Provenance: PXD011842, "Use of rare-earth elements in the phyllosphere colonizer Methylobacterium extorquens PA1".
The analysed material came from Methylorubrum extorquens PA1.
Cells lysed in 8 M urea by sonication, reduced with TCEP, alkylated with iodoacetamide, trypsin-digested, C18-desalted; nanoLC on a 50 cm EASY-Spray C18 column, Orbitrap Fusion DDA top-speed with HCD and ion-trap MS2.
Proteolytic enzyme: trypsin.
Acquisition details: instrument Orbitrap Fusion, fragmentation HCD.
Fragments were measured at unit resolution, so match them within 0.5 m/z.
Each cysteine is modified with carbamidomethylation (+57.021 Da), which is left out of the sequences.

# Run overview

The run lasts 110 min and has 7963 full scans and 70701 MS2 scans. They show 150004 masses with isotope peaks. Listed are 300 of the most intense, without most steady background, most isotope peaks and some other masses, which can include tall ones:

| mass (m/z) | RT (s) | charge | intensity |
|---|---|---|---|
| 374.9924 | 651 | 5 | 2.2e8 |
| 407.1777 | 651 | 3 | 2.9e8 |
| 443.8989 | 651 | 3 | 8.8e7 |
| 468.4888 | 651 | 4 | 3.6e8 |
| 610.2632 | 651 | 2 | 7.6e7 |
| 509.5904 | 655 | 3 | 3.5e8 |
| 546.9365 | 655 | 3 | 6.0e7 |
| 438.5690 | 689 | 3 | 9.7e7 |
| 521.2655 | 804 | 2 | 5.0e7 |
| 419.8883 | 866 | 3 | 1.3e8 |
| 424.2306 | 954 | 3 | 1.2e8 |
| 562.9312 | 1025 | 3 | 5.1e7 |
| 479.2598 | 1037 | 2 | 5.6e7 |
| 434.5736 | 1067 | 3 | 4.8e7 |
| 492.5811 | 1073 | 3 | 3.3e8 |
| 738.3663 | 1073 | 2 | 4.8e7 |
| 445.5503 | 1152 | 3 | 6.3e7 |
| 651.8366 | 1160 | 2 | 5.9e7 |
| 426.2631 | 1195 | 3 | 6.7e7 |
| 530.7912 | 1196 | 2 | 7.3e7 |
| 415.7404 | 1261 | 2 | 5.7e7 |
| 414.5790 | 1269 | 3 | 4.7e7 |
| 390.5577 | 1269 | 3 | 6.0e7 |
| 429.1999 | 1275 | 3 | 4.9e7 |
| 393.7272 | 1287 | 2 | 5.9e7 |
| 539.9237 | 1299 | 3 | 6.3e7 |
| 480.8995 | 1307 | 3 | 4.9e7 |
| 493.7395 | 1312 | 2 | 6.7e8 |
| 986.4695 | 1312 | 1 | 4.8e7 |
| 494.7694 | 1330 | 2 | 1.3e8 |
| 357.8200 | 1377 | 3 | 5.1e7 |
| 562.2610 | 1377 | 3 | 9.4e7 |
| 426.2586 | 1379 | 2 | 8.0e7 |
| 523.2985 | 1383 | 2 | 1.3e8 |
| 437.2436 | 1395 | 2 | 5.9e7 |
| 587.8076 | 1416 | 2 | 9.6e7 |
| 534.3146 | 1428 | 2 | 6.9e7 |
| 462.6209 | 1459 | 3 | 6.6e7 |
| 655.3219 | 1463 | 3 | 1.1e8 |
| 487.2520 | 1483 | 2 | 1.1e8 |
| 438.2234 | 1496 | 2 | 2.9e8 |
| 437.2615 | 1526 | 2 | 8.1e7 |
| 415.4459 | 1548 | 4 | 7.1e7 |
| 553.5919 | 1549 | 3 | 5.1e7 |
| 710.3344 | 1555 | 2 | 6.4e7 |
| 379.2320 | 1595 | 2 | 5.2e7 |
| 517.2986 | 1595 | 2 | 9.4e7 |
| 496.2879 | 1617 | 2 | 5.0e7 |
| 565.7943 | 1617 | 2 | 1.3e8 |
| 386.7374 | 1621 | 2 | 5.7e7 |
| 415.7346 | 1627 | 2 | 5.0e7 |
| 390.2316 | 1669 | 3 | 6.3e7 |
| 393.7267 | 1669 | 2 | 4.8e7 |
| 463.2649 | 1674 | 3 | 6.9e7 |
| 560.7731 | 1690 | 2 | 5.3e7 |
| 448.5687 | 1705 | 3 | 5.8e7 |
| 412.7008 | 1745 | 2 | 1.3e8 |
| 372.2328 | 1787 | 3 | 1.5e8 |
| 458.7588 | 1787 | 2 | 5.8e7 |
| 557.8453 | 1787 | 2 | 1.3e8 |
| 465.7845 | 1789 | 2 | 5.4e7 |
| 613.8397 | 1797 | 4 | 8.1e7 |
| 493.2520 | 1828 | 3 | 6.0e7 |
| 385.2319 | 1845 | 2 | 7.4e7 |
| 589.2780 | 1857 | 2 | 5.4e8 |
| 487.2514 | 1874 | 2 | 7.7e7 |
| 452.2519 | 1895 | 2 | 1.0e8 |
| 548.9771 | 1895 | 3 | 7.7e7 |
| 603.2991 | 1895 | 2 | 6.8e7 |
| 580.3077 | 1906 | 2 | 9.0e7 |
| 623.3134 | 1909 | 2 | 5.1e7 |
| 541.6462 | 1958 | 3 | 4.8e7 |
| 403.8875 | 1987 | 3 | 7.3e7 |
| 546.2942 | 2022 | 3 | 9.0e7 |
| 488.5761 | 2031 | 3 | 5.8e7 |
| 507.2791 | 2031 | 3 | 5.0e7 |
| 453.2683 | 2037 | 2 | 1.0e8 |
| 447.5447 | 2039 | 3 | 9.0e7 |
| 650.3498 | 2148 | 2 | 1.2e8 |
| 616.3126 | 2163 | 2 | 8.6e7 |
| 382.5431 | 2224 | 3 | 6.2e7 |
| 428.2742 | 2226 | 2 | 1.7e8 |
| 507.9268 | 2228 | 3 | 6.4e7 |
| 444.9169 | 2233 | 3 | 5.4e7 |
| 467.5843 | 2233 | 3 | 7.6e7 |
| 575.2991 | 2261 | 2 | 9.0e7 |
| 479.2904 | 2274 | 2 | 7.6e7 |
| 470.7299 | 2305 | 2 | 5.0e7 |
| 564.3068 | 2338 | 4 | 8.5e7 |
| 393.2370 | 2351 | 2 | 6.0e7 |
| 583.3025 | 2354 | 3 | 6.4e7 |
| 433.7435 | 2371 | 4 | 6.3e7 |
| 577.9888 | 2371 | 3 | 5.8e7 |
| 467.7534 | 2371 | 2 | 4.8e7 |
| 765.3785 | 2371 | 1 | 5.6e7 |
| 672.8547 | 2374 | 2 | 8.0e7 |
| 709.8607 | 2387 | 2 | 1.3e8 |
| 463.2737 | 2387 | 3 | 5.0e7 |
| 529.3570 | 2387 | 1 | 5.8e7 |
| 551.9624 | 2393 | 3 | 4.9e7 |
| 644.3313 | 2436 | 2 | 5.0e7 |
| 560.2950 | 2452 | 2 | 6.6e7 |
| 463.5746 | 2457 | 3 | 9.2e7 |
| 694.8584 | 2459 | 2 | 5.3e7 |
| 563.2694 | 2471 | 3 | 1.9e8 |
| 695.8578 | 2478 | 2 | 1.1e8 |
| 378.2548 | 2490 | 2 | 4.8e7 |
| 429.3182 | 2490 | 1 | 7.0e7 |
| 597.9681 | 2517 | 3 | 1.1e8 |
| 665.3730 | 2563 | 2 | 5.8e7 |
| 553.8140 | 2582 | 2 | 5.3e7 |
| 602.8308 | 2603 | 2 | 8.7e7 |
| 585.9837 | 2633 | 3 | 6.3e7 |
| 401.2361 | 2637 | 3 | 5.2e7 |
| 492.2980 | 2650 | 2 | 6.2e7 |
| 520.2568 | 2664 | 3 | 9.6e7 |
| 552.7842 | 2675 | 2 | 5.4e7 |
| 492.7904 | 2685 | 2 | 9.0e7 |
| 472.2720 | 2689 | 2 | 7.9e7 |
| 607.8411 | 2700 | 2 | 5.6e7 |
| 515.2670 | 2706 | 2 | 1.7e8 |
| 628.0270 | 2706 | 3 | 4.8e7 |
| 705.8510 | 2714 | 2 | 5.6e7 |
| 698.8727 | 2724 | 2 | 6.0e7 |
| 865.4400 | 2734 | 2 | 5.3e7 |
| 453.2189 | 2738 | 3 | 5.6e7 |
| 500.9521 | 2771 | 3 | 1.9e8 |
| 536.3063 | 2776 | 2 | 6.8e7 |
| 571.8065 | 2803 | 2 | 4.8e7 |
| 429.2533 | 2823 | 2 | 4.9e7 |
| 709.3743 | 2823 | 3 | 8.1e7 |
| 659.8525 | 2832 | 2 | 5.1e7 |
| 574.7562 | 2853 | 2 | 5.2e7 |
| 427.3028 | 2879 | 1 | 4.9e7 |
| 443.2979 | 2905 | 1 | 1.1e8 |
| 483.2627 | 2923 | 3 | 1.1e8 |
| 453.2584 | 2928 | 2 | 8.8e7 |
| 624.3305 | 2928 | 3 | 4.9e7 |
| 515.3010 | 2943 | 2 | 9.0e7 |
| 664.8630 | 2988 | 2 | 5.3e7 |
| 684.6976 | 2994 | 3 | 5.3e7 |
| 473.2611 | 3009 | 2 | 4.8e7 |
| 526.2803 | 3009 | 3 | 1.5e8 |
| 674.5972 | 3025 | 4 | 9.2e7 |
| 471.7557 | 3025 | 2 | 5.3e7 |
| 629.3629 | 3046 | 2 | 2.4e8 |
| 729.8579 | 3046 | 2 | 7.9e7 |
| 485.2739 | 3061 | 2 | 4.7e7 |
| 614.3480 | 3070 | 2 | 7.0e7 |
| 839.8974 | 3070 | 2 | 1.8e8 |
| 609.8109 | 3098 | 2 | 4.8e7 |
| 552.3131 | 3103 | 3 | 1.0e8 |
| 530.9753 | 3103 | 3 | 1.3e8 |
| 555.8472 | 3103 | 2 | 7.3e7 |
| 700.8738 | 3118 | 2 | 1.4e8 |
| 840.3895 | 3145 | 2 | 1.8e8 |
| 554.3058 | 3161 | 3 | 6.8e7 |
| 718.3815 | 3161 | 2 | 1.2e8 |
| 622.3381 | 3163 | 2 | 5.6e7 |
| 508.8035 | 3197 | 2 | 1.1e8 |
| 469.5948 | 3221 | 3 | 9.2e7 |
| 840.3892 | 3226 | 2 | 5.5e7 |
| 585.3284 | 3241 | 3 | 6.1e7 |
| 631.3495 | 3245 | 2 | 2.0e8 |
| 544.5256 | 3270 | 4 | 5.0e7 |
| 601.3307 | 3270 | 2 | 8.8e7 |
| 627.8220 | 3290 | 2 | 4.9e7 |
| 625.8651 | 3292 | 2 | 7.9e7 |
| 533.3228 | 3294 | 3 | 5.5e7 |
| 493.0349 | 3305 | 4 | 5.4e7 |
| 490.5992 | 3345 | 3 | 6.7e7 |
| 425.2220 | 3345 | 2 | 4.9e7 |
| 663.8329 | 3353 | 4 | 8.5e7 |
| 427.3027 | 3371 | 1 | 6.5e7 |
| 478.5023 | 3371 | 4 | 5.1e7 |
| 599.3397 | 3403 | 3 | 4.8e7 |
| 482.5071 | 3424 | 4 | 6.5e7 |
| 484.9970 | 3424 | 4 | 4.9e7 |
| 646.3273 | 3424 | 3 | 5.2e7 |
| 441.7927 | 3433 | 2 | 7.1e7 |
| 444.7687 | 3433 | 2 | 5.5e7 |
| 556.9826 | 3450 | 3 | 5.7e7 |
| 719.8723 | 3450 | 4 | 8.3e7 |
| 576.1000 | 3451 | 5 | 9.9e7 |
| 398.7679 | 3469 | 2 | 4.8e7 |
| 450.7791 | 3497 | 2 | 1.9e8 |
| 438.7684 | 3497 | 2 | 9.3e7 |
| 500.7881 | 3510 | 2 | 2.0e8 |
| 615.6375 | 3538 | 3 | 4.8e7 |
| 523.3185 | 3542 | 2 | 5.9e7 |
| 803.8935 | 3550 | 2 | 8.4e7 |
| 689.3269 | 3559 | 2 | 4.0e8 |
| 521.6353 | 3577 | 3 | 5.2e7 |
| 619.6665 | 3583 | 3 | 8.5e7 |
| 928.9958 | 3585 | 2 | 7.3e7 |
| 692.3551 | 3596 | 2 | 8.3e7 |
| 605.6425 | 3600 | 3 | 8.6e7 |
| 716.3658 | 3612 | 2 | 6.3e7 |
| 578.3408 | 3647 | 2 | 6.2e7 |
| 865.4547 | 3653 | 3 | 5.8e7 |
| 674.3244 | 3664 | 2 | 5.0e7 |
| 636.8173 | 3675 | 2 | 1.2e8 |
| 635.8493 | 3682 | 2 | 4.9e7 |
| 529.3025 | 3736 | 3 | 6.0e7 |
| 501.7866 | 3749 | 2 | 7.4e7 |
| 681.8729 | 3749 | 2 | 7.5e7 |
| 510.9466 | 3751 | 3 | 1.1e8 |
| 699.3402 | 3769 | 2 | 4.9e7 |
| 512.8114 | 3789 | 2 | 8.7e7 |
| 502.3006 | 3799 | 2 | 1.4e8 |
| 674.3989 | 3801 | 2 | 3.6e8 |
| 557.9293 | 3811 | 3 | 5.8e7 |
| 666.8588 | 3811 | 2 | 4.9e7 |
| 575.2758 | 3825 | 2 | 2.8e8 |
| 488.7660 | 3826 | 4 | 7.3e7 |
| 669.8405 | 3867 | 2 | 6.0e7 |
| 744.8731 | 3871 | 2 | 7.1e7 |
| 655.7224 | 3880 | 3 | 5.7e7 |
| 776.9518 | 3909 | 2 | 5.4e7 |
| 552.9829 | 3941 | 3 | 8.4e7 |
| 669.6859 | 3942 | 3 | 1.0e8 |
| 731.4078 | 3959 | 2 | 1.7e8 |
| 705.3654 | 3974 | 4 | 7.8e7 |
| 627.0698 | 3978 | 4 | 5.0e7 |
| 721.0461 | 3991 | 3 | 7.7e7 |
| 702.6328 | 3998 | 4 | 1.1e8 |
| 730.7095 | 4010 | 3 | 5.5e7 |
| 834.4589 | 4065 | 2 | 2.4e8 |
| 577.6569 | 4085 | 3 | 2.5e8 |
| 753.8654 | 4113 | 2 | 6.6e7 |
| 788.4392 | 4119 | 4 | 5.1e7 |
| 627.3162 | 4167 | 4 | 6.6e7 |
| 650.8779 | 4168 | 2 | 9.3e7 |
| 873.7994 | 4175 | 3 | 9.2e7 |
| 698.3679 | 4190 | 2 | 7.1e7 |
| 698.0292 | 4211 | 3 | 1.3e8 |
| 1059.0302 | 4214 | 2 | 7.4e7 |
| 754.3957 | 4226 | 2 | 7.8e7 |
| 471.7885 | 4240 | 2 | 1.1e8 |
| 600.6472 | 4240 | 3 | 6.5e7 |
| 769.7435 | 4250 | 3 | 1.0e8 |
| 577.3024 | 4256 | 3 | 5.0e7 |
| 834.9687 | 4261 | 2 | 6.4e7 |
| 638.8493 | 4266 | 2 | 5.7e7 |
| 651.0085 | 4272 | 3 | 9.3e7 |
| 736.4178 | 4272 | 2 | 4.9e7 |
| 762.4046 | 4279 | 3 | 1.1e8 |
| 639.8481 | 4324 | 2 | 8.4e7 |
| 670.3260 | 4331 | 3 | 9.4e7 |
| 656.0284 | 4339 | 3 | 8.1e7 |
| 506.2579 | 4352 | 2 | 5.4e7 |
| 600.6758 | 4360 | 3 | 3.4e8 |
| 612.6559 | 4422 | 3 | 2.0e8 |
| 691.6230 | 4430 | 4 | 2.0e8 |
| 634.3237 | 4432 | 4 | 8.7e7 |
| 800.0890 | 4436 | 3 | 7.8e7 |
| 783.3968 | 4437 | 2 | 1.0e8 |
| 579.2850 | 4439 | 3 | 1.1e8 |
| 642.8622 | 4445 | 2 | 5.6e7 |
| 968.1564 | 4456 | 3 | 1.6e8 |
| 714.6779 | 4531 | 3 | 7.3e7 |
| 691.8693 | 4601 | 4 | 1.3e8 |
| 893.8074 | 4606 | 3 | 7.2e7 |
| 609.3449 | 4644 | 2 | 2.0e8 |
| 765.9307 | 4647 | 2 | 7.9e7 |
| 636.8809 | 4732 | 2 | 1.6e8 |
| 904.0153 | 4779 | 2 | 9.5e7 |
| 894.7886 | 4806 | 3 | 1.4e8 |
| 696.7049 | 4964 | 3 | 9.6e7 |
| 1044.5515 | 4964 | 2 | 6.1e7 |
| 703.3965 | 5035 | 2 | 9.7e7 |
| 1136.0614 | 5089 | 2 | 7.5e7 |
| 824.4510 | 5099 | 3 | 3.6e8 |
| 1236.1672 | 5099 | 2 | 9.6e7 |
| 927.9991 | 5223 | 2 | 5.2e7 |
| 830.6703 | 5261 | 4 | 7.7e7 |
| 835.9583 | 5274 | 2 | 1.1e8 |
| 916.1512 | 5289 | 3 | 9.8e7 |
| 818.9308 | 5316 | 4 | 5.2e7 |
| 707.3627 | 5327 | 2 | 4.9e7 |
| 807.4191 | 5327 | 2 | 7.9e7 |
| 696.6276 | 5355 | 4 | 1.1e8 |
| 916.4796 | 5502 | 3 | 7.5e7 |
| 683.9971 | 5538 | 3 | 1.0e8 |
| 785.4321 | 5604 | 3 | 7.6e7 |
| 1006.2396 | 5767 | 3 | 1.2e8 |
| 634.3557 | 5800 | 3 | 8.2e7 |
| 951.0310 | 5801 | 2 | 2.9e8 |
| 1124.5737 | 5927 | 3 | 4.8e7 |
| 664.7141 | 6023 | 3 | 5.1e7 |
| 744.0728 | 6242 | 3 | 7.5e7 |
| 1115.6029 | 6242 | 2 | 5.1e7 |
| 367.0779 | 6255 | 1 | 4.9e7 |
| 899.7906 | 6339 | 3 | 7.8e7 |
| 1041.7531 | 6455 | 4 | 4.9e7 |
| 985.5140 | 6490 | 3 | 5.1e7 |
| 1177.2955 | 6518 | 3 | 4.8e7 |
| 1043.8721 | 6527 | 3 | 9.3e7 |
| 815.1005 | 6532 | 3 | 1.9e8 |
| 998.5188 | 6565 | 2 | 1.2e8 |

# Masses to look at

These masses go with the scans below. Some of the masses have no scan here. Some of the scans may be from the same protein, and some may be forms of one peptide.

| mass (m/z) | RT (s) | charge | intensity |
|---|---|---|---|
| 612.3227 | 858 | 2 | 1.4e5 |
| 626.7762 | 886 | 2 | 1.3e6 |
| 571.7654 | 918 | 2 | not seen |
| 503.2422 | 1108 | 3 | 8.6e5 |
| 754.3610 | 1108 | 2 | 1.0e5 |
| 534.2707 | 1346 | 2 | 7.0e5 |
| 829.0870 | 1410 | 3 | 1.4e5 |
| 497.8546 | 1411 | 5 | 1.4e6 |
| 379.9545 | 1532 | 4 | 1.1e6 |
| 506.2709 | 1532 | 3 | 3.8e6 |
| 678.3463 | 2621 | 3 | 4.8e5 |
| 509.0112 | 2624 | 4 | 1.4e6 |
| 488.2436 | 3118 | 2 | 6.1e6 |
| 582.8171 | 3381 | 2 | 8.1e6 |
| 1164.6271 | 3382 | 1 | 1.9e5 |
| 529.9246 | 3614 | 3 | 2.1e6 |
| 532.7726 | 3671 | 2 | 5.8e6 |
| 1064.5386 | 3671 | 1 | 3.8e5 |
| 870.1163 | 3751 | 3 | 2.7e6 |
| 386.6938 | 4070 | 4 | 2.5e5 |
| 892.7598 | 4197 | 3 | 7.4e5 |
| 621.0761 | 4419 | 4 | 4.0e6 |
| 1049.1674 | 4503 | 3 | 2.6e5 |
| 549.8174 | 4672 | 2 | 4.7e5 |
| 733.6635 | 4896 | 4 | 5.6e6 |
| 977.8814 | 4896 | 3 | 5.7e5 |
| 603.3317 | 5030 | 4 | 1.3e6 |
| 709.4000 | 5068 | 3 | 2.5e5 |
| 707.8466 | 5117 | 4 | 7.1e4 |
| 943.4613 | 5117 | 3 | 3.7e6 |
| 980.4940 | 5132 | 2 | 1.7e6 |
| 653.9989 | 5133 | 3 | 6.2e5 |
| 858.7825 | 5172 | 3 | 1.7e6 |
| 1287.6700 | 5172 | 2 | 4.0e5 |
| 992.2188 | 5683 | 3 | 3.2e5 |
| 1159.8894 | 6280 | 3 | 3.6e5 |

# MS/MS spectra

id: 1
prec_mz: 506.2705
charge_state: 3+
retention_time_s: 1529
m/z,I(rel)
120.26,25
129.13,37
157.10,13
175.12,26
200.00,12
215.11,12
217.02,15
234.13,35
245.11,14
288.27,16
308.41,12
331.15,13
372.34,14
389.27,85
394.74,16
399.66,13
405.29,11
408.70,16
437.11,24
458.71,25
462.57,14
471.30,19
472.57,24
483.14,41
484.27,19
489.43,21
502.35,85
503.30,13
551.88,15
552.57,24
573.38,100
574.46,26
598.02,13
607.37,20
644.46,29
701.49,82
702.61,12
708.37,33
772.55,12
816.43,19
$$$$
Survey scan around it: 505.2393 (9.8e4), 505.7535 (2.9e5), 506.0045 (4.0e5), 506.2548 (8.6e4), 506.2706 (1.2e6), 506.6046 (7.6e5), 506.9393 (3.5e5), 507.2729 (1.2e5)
Candidates:
* KKDEDEAGAALTLR: near certain
From: Probable cytosol aminopeptidase (pepA, A9VXD6, Methylorubrum extorquens)
Peak assignments: b2++ 129.13; y1-H2O 157.10; y1 175.12; y2 288.27; b3 372.34; y3 389.27; b7++ 408.70; b8++ 437.11; y4 502.35; y4 isotope 503.30; y5 573.38; y5 isotope 574.46; y6 644.46; y7 701.49; y7 isotope 702.61; y8 772.55; b7 816.43

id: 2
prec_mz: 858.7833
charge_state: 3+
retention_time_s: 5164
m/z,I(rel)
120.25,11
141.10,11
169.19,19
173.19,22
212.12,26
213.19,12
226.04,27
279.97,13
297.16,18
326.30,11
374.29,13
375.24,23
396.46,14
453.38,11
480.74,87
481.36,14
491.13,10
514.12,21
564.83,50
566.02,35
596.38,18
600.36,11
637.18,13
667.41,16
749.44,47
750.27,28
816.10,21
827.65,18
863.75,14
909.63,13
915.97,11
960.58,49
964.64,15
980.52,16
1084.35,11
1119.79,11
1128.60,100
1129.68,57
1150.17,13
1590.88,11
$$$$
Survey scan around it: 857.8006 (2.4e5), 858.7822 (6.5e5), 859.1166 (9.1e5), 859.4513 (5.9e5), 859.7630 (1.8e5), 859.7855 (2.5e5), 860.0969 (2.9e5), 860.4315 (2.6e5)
Candidates:
* GLPQGIAEALEAPAGAPAPNPTAASFR: very likely
From: Alpha/beta hydrolase (BK022_10695, A0A1S1P105, Methylorubrum extorquens)
Peak assignments: immonium F 120.25; y7++ 375.24; b4 396.46; b5 453.38; y9++ or y4 480.74; y11++ 564.83; y12++ 600.36; b7 637.18; y7 749.44; y7 isotope 750.27; y9 960.58; y11 1128.60; y11 isotope 1129.68

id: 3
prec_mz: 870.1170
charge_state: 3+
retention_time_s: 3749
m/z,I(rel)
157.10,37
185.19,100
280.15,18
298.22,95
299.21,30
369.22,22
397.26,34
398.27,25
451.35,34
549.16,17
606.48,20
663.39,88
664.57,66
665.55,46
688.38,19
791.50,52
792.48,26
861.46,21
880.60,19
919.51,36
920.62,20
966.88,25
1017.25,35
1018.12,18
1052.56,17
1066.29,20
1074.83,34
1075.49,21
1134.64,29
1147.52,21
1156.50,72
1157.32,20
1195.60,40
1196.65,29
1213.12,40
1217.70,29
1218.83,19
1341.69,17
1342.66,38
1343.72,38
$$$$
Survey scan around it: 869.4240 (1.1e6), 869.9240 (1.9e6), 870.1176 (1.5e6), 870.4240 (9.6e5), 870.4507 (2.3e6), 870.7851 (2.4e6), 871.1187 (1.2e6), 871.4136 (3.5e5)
Candidates:
* LALYDTGDRLVTGVSQQQGGSSSLR: near certain
From: SHOCT domain-containing protein (TK0001_2605, A0A2N9APB2, Methylorubrum extorquens)
Peak assignments: a2 or y1-H2O 157.10; b2 185.19; b3-H2O 280.15; b3 298.22; y6 606.48; y7 663.39; b13++ 688.38; y8 791.50; y8 isotope 792.48; y17++ 880.60; y9 919.51; y9 isotope 920.62; y19++ 966.88; y20++ 1017.25; y21++ 1074.83; y11 1134.64; y22++ 1156.50; b11 or b24++ 1217.70

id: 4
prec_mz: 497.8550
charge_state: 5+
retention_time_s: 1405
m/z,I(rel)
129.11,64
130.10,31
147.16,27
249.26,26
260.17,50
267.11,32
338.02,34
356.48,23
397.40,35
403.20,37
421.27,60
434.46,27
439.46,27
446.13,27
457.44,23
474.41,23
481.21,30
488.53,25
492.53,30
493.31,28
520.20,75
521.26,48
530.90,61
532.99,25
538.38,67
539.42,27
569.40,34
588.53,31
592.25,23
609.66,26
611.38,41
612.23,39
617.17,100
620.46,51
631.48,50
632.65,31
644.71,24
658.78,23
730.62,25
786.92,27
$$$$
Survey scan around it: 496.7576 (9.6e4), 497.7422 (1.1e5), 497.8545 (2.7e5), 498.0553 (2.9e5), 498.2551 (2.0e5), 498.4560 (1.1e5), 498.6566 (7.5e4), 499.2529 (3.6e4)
Candidates:
* EHATVVGSDGGHVGTVDHVGKGEIK: near certain
From: Uncharacterized protein (BK022_00485, A0A1S1PAS7, Methylorubrum extorquens)
Peak assignments: y1-H2O 129.11; y1 147.16; b2-H2O 249.26; y2 260.17; b2 267.11; b3 338.02; b4-H2O 421.27; y8++ 434.46; y4 446.13; y16+++ 530.90; b5 538.38; b5 isotope 539.42; y17+++ 569.40; y19+++ 617.17; y12++ 620.46; y6 631.48; y7 730.62

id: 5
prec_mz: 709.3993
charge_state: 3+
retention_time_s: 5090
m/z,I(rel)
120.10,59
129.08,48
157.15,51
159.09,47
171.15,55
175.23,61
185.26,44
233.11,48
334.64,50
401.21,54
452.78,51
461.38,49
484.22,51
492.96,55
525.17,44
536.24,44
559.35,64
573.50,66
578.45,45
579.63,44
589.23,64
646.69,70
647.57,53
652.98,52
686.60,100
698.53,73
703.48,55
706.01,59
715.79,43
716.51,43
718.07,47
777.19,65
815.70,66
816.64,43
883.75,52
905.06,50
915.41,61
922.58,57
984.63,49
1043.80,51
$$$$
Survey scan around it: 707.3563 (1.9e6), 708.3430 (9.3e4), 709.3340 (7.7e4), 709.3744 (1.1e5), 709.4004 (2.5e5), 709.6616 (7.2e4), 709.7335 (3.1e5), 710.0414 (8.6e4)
Candidates:
* RVSELTQLGVEVEILDVAR: very likely
From: Probable cytosol aminopeptidase (pepA, A9VXD6, Methylorubrum extorquens)
Peak assignments: y1 175.23; b9++ 492.96; y5 573.50; y6 or b6 686.60; y7 815.70; y7 isotope 816.64; b9 984.63; y9 1043.80

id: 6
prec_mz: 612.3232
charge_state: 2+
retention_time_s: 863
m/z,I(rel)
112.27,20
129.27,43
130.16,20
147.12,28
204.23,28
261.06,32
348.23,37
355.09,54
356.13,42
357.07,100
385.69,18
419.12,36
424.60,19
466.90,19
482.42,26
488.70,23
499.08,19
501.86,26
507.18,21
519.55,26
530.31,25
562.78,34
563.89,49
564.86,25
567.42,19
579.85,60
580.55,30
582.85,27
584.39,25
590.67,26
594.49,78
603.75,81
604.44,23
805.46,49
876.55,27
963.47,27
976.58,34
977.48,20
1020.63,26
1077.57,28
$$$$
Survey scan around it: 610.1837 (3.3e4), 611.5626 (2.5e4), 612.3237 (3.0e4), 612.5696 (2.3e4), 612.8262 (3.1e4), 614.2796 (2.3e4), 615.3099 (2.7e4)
Candidates:
* RAITAYEASGGK: near certain
From: 3',5'-cyclic-nucleotide phosphodiesterase (KEC54_06720, A0A1P8QJA7, Methylorubrum extorquens)
Peak assignments: a1 or y1-H2O 129.27; y1 147.12; y2 204.23; y3 261.06; y4 348.23; y5 419.12; b9++ 482.42; y10++ 499.08; y6-H2O or b11-H2O++ 530.31; prec-H2O++ 603.75; b7 805.46; b8 876.55; b9 963.47; b10 1020.63; b11 1077.57

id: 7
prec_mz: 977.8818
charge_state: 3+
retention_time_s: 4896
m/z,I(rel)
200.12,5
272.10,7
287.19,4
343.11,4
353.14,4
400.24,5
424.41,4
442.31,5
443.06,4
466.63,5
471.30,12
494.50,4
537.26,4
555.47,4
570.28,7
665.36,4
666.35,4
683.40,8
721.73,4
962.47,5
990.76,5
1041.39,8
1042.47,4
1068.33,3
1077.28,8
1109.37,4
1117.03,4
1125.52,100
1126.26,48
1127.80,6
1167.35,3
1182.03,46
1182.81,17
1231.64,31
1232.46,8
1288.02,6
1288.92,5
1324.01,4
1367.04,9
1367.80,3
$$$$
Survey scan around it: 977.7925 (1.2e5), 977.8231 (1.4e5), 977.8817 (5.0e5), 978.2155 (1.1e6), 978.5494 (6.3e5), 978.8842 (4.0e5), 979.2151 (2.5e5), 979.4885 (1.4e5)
Candidates:
* AQSALVLPAPAGVEADRLVVIGLGSEKDR: very likely
From: Probable cytosol aminopeptidase (pepA, A9VXD6, Methylorubrum extorquens)
Peak assignments: b2 200.12; y2-H2O 272.10; b3 287.19; y3-H2O 400.24; b5 471.30; b6 570.28; b7-H2O 665.36; b7-NH3 666.35; b7 683.40; y20++ 1041.39; y22++ 1125.52; y23++ 1182.03; y24++ 1231.64; y25++ 1288.02; y27++ 1367.04

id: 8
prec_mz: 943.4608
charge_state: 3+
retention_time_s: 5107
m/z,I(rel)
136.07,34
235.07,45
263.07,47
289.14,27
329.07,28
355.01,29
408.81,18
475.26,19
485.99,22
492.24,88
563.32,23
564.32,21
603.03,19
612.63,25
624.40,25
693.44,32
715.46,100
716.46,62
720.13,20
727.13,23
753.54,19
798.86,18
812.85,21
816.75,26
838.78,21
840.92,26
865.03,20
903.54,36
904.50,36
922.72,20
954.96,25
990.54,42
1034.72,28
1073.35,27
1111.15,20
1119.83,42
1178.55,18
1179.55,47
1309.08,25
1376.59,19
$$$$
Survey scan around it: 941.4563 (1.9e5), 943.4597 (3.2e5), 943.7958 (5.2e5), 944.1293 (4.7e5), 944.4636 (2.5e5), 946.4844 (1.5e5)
Candidates:
* YVNDVPWAHLDIAGVGMSSTPSEINR: very likely
From: Probable cytosol aminopeptidase (pepA, A9VXD6, Methylorubrum extorquens)
Peak assignments: immonium Y 136.07; a2 235.07; b2 263.07; y2 289.14; y7++ 408.81; b4-NH3 475.26; b4 492.24; a5 563.32; y6 715.46; y17-H2O++ 865.03; y8 903.54; y9 990.54; y21++ 1119.83; y11 1178.55

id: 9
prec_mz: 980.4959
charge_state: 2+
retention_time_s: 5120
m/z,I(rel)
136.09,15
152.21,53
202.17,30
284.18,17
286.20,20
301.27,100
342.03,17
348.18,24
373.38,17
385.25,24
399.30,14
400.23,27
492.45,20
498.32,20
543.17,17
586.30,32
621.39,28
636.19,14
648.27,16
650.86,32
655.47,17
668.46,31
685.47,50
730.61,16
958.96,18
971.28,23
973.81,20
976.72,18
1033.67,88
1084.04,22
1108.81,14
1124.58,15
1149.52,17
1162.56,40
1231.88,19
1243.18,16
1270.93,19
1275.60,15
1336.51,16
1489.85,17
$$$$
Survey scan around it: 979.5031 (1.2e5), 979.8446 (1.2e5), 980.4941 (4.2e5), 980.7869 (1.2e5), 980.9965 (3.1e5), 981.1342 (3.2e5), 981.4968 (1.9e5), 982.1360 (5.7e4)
Candidates:
* SNVVADVIEGGGQIESVMR: near certain
From: 3,4-dihydroxy-2-butanone 4-phosphate synthase (ribAB, A0A2N9APT2, Methylorubrum extorquens)
Peak assignments: b2 202.17; b3-NH3 284.18; b3 301.27; b4 400.23; y4 492.45; b6 586.30; y5 621.39; b7-NH3 668.46; b7 685.47; y9 976.72; y10 1033.67; y11 1162.56; y12 1275.60; y14 1489.85

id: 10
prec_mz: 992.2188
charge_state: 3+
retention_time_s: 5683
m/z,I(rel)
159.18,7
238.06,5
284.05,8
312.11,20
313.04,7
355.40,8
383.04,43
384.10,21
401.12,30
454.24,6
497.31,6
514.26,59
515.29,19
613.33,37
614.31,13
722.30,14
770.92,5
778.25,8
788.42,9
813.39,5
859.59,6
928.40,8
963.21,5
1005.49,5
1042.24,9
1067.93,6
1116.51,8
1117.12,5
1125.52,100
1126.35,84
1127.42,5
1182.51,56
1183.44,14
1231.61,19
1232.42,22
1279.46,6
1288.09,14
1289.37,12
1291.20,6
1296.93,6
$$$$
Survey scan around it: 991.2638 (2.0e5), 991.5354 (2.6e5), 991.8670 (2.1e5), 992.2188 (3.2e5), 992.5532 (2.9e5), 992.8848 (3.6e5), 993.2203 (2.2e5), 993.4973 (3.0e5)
Candidates:
* [+43.0058]-AQSALVLPAPAGVEADRLVVIGLGSEKDR: toss-up
From: Probable cytosol aminopeptidase (pepA, A9VXD6, Methylorubrum extorquens), if the peptide is right
Peak assignments: b3-H2O 312.11; b4-H2O 383.04; b4 401.12; b5-NH3 497.31; b5 514.26; b5 isotope 515.29; b6 613.33; b6 isotope 614.31; y23+++ 788.42; y17++ or b28-H2O+++ 928.40; y22-H2O++ or y22-NH3++ 1116.51; y22++ 1125.52; y24++ 1231.61; y25++ 1288.09

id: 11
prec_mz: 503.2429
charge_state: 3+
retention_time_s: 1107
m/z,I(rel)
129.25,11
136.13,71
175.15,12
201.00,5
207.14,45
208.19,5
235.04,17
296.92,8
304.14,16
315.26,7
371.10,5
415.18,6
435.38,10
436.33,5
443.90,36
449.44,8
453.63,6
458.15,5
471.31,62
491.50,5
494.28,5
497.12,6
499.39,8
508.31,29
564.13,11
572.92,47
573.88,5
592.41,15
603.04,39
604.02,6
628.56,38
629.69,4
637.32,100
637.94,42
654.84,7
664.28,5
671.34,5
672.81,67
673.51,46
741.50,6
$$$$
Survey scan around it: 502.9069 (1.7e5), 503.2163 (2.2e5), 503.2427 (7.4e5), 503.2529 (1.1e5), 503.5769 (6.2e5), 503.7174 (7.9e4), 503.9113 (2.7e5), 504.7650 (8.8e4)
Candidates:
* YAEEEGAEAQRVR: near certain
From: 3,4-dihydroxy-2-butanone 4-phosphate synthase (ribAB, A0A2N9APT2, Methylorubrum extorquens)
Peak assignments: immonium Y 136.13; y1 175.15; a2 207.14; b2 235.04; y5++ 315.26; y7++ 415.18; y8++ 443.90; y9-H2O++ 499.39; y9++ 508.31; y10-H2O++ or y10-NH3++ 564.13; y10++ 572.92; y11++ 637.32; y12++ 672.81

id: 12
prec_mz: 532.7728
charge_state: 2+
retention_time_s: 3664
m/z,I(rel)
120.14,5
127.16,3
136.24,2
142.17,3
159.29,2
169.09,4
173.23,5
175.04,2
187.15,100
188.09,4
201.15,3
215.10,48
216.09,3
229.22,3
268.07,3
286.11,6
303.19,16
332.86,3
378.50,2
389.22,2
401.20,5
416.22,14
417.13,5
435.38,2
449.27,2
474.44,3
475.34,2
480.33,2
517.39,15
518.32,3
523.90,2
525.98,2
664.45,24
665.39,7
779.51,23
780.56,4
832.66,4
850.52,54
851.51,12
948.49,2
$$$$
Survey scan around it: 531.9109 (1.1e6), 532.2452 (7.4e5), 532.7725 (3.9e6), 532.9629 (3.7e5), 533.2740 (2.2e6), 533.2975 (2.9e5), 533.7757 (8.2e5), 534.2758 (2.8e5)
Candidates:
* DVADFTLGAR: near certain
From: Probable cytosol aminopeptidase (pepA, A9VXD6, Methylorubrum extorquens)
Peak assignments: immonium F 120.14; a2 187.15; b2 215.10; y2-NH3 229.22; b3-H2O 268.07; y3 303.19; y6++ 332.86; b4 401.20; y4 416.22; y4 isotope 417.13; y5 517.39; y5 isotope 518.32; prec-H2O++ 523.90; y6 664.45; y6 isotope 665.39; y7 779.51; y7 isotope 780.56; y8 850.52; y8 isotope 851.51

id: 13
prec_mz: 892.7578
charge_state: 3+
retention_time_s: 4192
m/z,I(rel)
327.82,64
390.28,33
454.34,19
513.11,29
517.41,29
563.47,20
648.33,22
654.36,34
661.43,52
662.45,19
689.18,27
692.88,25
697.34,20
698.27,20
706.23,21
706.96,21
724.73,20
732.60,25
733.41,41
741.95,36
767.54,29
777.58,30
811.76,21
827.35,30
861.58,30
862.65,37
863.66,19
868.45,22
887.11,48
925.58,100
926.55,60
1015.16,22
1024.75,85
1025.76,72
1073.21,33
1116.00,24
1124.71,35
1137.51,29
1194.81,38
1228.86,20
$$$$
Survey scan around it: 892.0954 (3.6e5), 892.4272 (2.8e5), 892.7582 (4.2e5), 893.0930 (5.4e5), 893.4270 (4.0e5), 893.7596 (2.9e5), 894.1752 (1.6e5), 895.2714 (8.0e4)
Candidates:
* SAGGMEDMKGDMGGSAAVVGTLHALASR: near certain
From: Probable cytosol aminopeptidase (pepA, A9VXD6, Methylorubrum extorquens)
Peak assignments: y6++ 327.82; b9++ 454.34; y10++ 513.11; y5 517.41; b7 648.33; y6 654.36; b15-H2O++ 697.34; b16++ 741.95; y7 767.54; b17++ 777.58; y8 868.45; prec-H2O+++ 887.11; y9 925.58; y9 isotope 926.55; y21++ 1015.16; y10 1024.75; b24++ 1116.00; y23++ 1137.51; y12 1194.81

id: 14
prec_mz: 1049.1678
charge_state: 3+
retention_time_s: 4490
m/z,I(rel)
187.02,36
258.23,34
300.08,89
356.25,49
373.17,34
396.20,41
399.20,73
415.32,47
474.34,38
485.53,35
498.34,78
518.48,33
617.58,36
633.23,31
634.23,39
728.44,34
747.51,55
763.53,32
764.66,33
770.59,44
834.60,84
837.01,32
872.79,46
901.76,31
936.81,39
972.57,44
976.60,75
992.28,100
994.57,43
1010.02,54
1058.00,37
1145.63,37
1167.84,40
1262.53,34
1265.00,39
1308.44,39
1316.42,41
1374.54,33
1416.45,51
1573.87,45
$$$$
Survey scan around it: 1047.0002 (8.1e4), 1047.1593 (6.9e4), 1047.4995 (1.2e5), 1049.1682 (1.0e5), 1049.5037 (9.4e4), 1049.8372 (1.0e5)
Candidates:
* GEIVVVTDDDDRENEGDLVVAASLCTPEK: very likely
From: 3,4-dihydroxy-2-butanone 4-phosphate synthase (ribAB, A0A2N9APT2, Methylorubrum extorquens)
Peak assignments: b2 187.02; b3 300.08; y3 373.17; b4 399.20; y4 474.34; b5 498.34; y5 634.23; y6 747.51; y7 834.60; b16++ 872.79; y9 976.60; y18++ 994.57; y25++ 1374.54

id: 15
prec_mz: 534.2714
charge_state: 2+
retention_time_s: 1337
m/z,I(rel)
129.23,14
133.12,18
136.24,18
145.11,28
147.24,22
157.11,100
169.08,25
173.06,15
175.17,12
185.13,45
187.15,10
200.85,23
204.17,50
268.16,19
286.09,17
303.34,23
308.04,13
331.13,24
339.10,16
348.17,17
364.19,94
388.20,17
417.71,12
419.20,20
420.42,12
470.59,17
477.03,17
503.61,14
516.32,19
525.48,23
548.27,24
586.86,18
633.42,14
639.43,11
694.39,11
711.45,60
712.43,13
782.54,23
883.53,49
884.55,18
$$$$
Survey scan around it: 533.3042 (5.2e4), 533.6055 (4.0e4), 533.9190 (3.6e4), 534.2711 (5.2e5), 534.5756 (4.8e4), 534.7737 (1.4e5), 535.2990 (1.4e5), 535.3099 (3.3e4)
Against scan 6, the neutral mass is about 156.10 Da lighter. Recurring here: scan 6's y1, y2, y4 and y5.
Candidates:
* AITAYEASGGK: near certain
From: 3',5'-cyclic-nucleotide phosphodiesterase (KEC54_06720, A0A1P8QJA7, Methylorubrum extorquens)
Peak assignments: y1-H2O 129.23; immonium Y 136.24; y1 147.24; a2 157.11; b2 185.13; y2-NH3 187.15; y2 204.17; b3-H2O 268.16; b3 286.09; y4-NH3 331.13; b4-H2O 339.10; y4 348.17; y5 419.20; prec-H2O++ 525.48; y6 548.27; y7-NH3 694.39; y7 711.45; y7 isotope 712.43; y8 782.54; y9 883.53; y9 isotope 884.55

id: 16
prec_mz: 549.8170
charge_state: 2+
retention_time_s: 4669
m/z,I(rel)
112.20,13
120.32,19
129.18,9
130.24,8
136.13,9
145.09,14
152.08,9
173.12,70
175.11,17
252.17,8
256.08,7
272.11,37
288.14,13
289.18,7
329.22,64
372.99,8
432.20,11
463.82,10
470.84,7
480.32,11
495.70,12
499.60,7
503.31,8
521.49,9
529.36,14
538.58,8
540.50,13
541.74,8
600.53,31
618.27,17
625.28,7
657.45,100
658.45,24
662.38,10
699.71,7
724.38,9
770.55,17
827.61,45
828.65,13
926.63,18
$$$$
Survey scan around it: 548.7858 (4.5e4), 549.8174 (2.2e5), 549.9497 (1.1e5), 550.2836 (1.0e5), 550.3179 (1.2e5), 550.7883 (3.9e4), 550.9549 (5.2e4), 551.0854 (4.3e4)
Candidates:
* TAPTKTVAPGR: likely
From: Sensory/regulatory protein RpfC (Mchl_4892, B7KSI9, Methylorubrum extorquens), if the peptide is right
Peak assignments: a2 145.09; b2 173.12; y1 175.11; b3-H2O 252.17; y3 329.22; y9++ 463.82; y6 600.53; b7 699.71; b8 770.55; y9 926.63

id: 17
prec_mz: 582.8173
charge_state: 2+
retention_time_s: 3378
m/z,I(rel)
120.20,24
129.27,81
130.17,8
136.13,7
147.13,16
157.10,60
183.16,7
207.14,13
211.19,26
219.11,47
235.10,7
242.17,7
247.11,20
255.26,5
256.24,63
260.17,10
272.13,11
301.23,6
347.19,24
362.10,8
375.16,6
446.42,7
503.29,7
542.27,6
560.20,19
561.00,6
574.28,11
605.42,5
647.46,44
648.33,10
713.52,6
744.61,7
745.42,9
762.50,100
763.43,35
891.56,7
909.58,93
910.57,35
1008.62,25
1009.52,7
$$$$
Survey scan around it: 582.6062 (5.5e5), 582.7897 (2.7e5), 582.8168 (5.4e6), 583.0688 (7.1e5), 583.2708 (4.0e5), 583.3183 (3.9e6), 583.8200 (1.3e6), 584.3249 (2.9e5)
Candidates:
* GVVFDSGGVSIK: near certain
From: Probable cytosol aminopeptidase (pepA, A9VXD6, Methylorubrum extorquens)
Peak assignments: immonium F 120.20; a2 129.27; y1 147.13; b2 157.10; y2-H2O 242.17; b3 256.24; y2 260.17; y3 347.19; a4 375.16; y4 446.42; y5 503.29; y6-H2O 542.27; y6 560.20; b6 605.42; y7 647.46; y7 isotope 648.33; y8-H2O 744.61; y8-NH3 745.42; y8 762.50; y8 isotope 763.43; y9-H2O 891.56; y9 909.58; y9 isotope 910.57; y10 1008.62; y10 isotope 1009.52

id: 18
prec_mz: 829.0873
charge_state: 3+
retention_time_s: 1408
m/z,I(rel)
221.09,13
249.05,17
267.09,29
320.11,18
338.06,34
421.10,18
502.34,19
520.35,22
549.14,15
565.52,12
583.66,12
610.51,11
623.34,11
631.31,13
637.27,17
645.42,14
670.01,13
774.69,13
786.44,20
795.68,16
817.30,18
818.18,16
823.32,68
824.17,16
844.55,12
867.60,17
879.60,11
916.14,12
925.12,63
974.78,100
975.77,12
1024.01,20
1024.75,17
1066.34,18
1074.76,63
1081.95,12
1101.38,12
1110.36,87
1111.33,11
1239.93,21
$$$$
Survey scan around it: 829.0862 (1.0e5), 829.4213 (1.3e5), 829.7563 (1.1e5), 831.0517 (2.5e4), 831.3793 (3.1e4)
Same neutral mass as scan 4, in a different charge state and at about the same time. Shared peaks include that scan's b2, b3 and y6.
Candidates:
* EHATVVGSDGGHVGTVDHVGKGEIK: very likely
From: Uncharacterized protein (BK022_00485, A0A1S1PAS7, Methylorubrum extorquens)
Peak assignments: b2-H2O 249.05; b2 267.09; b3-H2O 320.11; b3 338.06; b4-H2O 421.10; b5-H2O 520.35; b12-H2O++ 565.52; y6 631.31; b6 637.27; y13++ 670.01; y24+++ or y16-H2O++ 786.44; y16++ 795.68; prec-H2O+++ 823.32; y8 867.60; y19-H2O++ 916.14; y19++ 925.12; y20++ 974.78; y21++ 1024.01; y22++ 1074.76; y23++ 1110.36

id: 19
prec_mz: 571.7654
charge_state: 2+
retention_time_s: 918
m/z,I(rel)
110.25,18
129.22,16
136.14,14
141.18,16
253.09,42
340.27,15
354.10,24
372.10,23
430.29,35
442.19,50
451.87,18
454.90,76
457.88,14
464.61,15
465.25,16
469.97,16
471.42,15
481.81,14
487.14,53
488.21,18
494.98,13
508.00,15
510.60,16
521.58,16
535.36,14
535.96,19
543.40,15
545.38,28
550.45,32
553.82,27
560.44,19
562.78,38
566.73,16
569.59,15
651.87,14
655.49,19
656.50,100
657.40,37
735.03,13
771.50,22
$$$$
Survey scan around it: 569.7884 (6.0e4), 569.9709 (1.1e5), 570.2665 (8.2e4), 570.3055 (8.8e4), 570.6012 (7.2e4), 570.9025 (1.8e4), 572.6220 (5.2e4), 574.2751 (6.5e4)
Candidates:
* SFHDPEPSAR: very likely
From: Class II glutamine amidotransferase (KEC54_25645, A0AAX3WEA4, Methylorubrum extorquens)
Peak assignments: immonium H 110.25; b3-H2O 354.10; b3 372.10; y4 430.29; y8++ 454.90; b4 487.14; b4 isotope 488.21; prec-H2O++ 562.78; y6 656.50; y6 isotope 657.40; y7 771.50

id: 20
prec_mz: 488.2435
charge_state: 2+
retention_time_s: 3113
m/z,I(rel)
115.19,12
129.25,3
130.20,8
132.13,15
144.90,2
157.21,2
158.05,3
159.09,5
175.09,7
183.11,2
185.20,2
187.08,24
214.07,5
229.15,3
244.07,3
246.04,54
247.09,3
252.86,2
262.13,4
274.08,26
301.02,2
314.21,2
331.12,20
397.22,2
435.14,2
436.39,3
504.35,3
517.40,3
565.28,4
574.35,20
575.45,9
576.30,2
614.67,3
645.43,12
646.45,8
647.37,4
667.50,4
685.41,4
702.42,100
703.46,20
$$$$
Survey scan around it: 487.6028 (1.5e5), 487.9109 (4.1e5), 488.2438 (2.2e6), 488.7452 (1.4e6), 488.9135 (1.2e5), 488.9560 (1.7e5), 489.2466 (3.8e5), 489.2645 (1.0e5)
Candidates:
* SWGAGWGVR: near certain
From: Probable cytosol aminopeptidase (pepA, A9VXD6, Methylorubrum extorquens)
Peak assignments: y1-H2O 157.21; y1-NH3 158.05; immonium W 159.09; y1 175.09; a2 246.04; b2 or y2 274.08; b3 or y3 331.12; y4 517.40; y5 574.35; y5 isotope 575.45; y6 645.43; y7 702.42; y7 isotope 703.46

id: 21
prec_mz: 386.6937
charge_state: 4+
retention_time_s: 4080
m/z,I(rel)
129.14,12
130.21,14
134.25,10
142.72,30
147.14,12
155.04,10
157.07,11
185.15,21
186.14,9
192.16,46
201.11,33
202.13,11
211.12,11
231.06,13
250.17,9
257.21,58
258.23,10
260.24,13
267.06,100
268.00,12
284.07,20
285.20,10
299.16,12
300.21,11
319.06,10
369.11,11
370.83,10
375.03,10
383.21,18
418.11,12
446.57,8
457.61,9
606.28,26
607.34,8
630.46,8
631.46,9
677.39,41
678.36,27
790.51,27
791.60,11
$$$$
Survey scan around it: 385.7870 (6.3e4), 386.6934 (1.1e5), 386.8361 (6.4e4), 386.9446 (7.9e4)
Candidates: no confident match

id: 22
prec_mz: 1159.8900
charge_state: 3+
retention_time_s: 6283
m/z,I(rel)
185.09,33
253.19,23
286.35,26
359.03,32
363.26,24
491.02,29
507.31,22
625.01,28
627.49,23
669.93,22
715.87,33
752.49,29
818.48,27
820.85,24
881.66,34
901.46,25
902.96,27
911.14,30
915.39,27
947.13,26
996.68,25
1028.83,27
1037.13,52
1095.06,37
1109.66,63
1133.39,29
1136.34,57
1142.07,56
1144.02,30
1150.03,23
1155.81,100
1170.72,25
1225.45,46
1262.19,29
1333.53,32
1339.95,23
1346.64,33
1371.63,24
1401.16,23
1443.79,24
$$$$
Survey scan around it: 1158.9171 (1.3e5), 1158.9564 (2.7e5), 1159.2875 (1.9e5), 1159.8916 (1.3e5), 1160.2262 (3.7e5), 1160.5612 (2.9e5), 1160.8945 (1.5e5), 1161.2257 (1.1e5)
Candidates: unassigned

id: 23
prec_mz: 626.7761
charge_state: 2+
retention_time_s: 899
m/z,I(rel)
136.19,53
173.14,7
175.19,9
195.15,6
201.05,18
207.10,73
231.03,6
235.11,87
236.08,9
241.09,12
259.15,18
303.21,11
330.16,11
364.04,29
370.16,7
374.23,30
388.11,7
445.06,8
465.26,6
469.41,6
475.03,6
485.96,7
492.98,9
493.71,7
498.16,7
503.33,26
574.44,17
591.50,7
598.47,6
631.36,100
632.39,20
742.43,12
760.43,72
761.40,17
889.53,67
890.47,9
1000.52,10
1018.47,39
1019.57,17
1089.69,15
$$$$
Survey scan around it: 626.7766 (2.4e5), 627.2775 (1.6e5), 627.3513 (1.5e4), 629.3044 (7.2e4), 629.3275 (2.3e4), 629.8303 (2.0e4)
Candidates:
* YAEEEGAEAQR: near certain
From: 3,4-dihydroxy-2-butanone 4-phosphate synthase (ribAB, A0A2N9APT2, Methylorubrum extorquens)
Peak assignments: y1 175.19; a2 207.10; b2 235.11; y2 303.21; y3 374.23; a4 465.26; y4 503.33; y5 574.44; y6 631.36; y6 isotope 632.39; y7-H2O 742.43; y7 760.43; y7 isotope 761.40; y8 889.53; y8 isotope 890.47; y9-H2O 1000.52; y9 1018.47; y9 isotope 1019.57; y10 1089.69

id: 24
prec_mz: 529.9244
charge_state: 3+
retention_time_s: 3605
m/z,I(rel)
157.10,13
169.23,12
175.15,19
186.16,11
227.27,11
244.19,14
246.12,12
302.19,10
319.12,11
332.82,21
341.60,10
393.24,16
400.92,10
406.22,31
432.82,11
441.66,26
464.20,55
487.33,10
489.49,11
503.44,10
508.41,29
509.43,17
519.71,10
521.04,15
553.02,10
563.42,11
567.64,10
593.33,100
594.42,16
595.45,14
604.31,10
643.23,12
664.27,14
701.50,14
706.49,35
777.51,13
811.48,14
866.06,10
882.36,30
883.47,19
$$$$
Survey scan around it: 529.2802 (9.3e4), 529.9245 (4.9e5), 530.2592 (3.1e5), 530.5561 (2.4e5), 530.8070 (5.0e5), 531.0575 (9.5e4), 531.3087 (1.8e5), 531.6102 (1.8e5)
Candidates:
* PHCSVTEAIEAFAR: near certain
From: 3,4-dihydroxy-2-butanone 4-phosphate synthase (ribAB, A0A2N9APT2, Methylorubrum extorquens)
Peak assignments: y1-H2O 157.10; y1 175.15; y2 246.12; b6++ 341.60; y3 393.24; b7++ 406.22; b8-H2O++ 432.82; b8++ 441.66; y4 464.20; b9-H2O++ 489.49; y5 593.33; y5 isotope 594.42; b6-H2O 664.27; y6 706.49; y7 777.51; b7 811.48; b8 882.36; b8 isotope 883.47

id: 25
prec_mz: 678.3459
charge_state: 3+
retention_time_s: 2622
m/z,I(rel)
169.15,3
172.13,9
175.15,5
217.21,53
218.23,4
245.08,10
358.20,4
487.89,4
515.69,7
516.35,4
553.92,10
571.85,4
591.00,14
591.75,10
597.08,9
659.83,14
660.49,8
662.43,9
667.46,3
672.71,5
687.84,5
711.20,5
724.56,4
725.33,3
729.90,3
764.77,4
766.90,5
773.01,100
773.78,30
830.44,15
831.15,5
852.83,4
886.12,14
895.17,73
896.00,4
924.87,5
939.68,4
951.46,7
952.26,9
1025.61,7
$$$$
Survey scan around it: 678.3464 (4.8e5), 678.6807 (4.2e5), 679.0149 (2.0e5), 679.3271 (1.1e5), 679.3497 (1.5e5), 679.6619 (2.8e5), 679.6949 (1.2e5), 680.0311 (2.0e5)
Candidates:
* MIEDPEHRPAGLQALAER: near certain
From: SHOCT domain-containing protein (TK0001_2605, A0A2N9APB2, Methylorubrum extorquens)
Peak assignments: y1 175.15; a2 217.21; b2 245.08; y16+++ 597.08; y12++ 659.83; y13++ 724.56; y14++ 773.01; y16-H2O++ 886.12; y16++ 895.17; y17++ 951.46; y10 1025.61

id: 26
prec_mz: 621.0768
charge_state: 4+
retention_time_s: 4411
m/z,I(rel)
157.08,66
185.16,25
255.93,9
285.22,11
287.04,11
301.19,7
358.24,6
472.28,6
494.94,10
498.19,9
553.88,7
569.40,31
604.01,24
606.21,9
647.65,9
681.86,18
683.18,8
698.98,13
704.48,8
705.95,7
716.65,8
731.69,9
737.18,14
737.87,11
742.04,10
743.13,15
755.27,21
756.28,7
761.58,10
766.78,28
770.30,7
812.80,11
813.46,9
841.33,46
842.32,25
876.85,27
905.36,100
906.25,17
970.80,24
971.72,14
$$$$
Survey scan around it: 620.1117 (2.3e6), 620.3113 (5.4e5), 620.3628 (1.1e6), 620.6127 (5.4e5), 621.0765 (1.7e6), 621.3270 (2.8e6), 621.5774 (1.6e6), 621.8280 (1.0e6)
Candidates:
* ALAN[+0.9840]GNMGAGDFVRPGHVFPLIAR: long shot
* ALANGNMGAGDFVR[+0.9840]PGHVFPLIAR: long shot
* ALANGN[+0.9840]MGAGDFVRPGHVFPLIAR: long shot
From: 3,4-dihydroxy-2-butanone 4-phosphate synthase (ribAB, A0A2N9APT2, Methylorubrum extorquens), if the peptide is right
Peak assignments (best match): a2 or y1-H2O 157.08; b2 185.16; y5++ 285.22; y4 472.28; y10++ 553.88; y5 569.40; y17+++ 604.01; y18+++ 647.65; y12++ 681.86; y20+++ 704.48; y6 716.65; b15++ 737.18; y13++ 755.27; y22+++ 766.78; y14++ 812.80; y15++ or b10-NH3 841.33; y16++ 876.85; y17++ 905.36; y18++ 970.80

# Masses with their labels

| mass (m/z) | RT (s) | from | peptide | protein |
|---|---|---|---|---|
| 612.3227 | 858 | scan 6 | RAITAYEASGGK | 3',5'-cyclic-nucleotide phosphodiesterase (A0A1P8QJA7) |
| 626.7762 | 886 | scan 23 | YAEEEGAEAQR | ribAB |
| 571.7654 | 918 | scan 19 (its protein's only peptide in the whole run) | SFHDPEPSAR | Class II glutamine amidotransferase (A0AAX3WEA4) (rests on one peptide) |
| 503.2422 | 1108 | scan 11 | YAEEEGAEAQRVR | ribAB |
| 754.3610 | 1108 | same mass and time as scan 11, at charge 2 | YAEEEGAEAQRVR | ribAB |
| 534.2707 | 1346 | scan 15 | AITAYEASGGK | 3',5'-cyclic-nucleotide phosphodiesterase (A0A1P8QJA7) |
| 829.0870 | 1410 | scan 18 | EHATVVGSDGGHVGTVDHVGKGEIK | Uncharacterized protein (A0A1S1PAS7) |
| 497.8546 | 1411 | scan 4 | EHATVVGSDGGHVGTVDHVGKGEIK | Uncharacterized protein (A0A1S1PAS7) |
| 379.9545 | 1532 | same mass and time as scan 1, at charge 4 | KKDEDEAGAALTLR | pepA |
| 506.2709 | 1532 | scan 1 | KKDEDEAGAALTLR | pepA |
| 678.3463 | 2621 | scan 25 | MIEDPEHRPAGLQALAER | SHOCT domain-containing protein (A0A2N9APB2) |
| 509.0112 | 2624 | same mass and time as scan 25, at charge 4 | MIEDPEHRPAGLQALAER | SHOCT domain-containing protein (A0A2N9APB2) |
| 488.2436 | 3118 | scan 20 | SWGAGWGVR | pepA |
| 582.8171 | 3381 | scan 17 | GVVFDSGGVSIK | pepA |
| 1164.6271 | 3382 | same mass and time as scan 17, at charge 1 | GVVFDSGGVSIK | pepA |
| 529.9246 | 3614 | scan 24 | PHCSVTEAIEAFAR | ribAB |
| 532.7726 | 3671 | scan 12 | DVADFTLGAR | pepA |
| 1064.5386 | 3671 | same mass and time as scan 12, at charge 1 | DVADFTLGAR | pepA |
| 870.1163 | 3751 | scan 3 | LALYDTGDRLVTGVSQQQGGSSSLR | SHOCT domain-containing protein (A0A2N9APB2) |
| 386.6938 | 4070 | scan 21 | unlabelled | - |
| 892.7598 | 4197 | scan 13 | SAGGMEDMKGDMGGSAAVVGTLHALASR | pepA |
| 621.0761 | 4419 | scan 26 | ALAN[+0.9840]GNMGAGDFVRPGHVFPLIAR (only a guess) | ribAB, if the peptide is right |
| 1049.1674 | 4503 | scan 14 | GEIVVVTDDDDRENEGDLVVAASLCTPEK | ribAB |
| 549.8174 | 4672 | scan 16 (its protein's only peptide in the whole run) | TAPTKTVAPGR (uncertain) | Sensory/regulatory protein RpfC (B7KSI9), if the peptide is right (rests on one peptide) |
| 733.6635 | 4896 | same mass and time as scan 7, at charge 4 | AQSALVLPAPAGVEADRLVVIGLGSEKDR | pepA |
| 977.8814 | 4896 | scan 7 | AQSALVLPAPAGVEADRLVVIGLGSEKDR | pepA |
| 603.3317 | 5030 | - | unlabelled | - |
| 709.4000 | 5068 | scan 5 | RVSELTQLGVEVEILDVAR | pepA |
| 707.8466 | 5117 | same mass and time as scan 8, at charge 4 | YVNDVPWAHLDIAGVGMSSTPSEINR | pepA |
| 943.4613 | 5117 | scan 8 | YVNDVPWAHLDIAGVGMSSTPSEINR | pepA |
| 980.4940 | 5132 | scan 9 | SNVVADVIEGGGQIESVMR | ribAB |
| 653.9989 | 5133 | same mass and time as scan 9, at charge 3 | SNVVADVIEGGGQIESVMR | ribAB |
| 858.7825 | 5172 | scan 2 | GLPQGIAEALEAPAGAPAPNPTAASFR | Alpha/beta hydrolase (A0A1S1P105) |
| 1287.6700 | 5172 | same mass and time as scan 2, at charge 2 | GLPQGIAEALEAPAGAPAPNPTAASFR | Alpha/beta hydrolase (A0A1S1P105) |
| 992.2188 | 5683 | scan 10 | [+43.0058]-AQSALVLPAPAGVEADRLVVIGLGSEKDR (only a guess) | pepA, if the peptide is right |
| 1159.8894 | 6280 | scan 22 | unlabelled | - |

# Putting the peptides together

- Scans 1, 5, 7, 8, 12, 13, 17 and 20: 8 peptides of Probable cytosol aminopeptidase (pepA, A9VXD6, Methylorubrum extorquens). These scans cover residues 60-88, 124-133, 146-159, 202-220, 264-303 and 451-485 of its 497 residues. Scan 10 may belong here too.
- Scans 3 and 25: 2 peptides of SHOCT domain-containing protein (TK0001_2605, A0A2N9APB2, Methylorubrum extorquens). These scans cover residues 1-18 and 135-159 of its 266 residues.
- Scans 6 and 15: 2 peptides of 3',5'-cyclic-nucleotide phosphodiesterase (KEC54_06720, A0A1P8QJA7, Methylorubrum extorquens). These scans cover residues 72-83 of its 83 residues.
- Scans 9, 11, 14, 23 and 24: 5 peptides of 3,4-dihydroxy-2-butanone 4-phosphate synthase (ribAB, A0A2N9APT2, Methylorubrum extorquens). These scans cover residues 23-65, 277-295 and 320-332 of its 380 residues. Scan 26 may belong here too.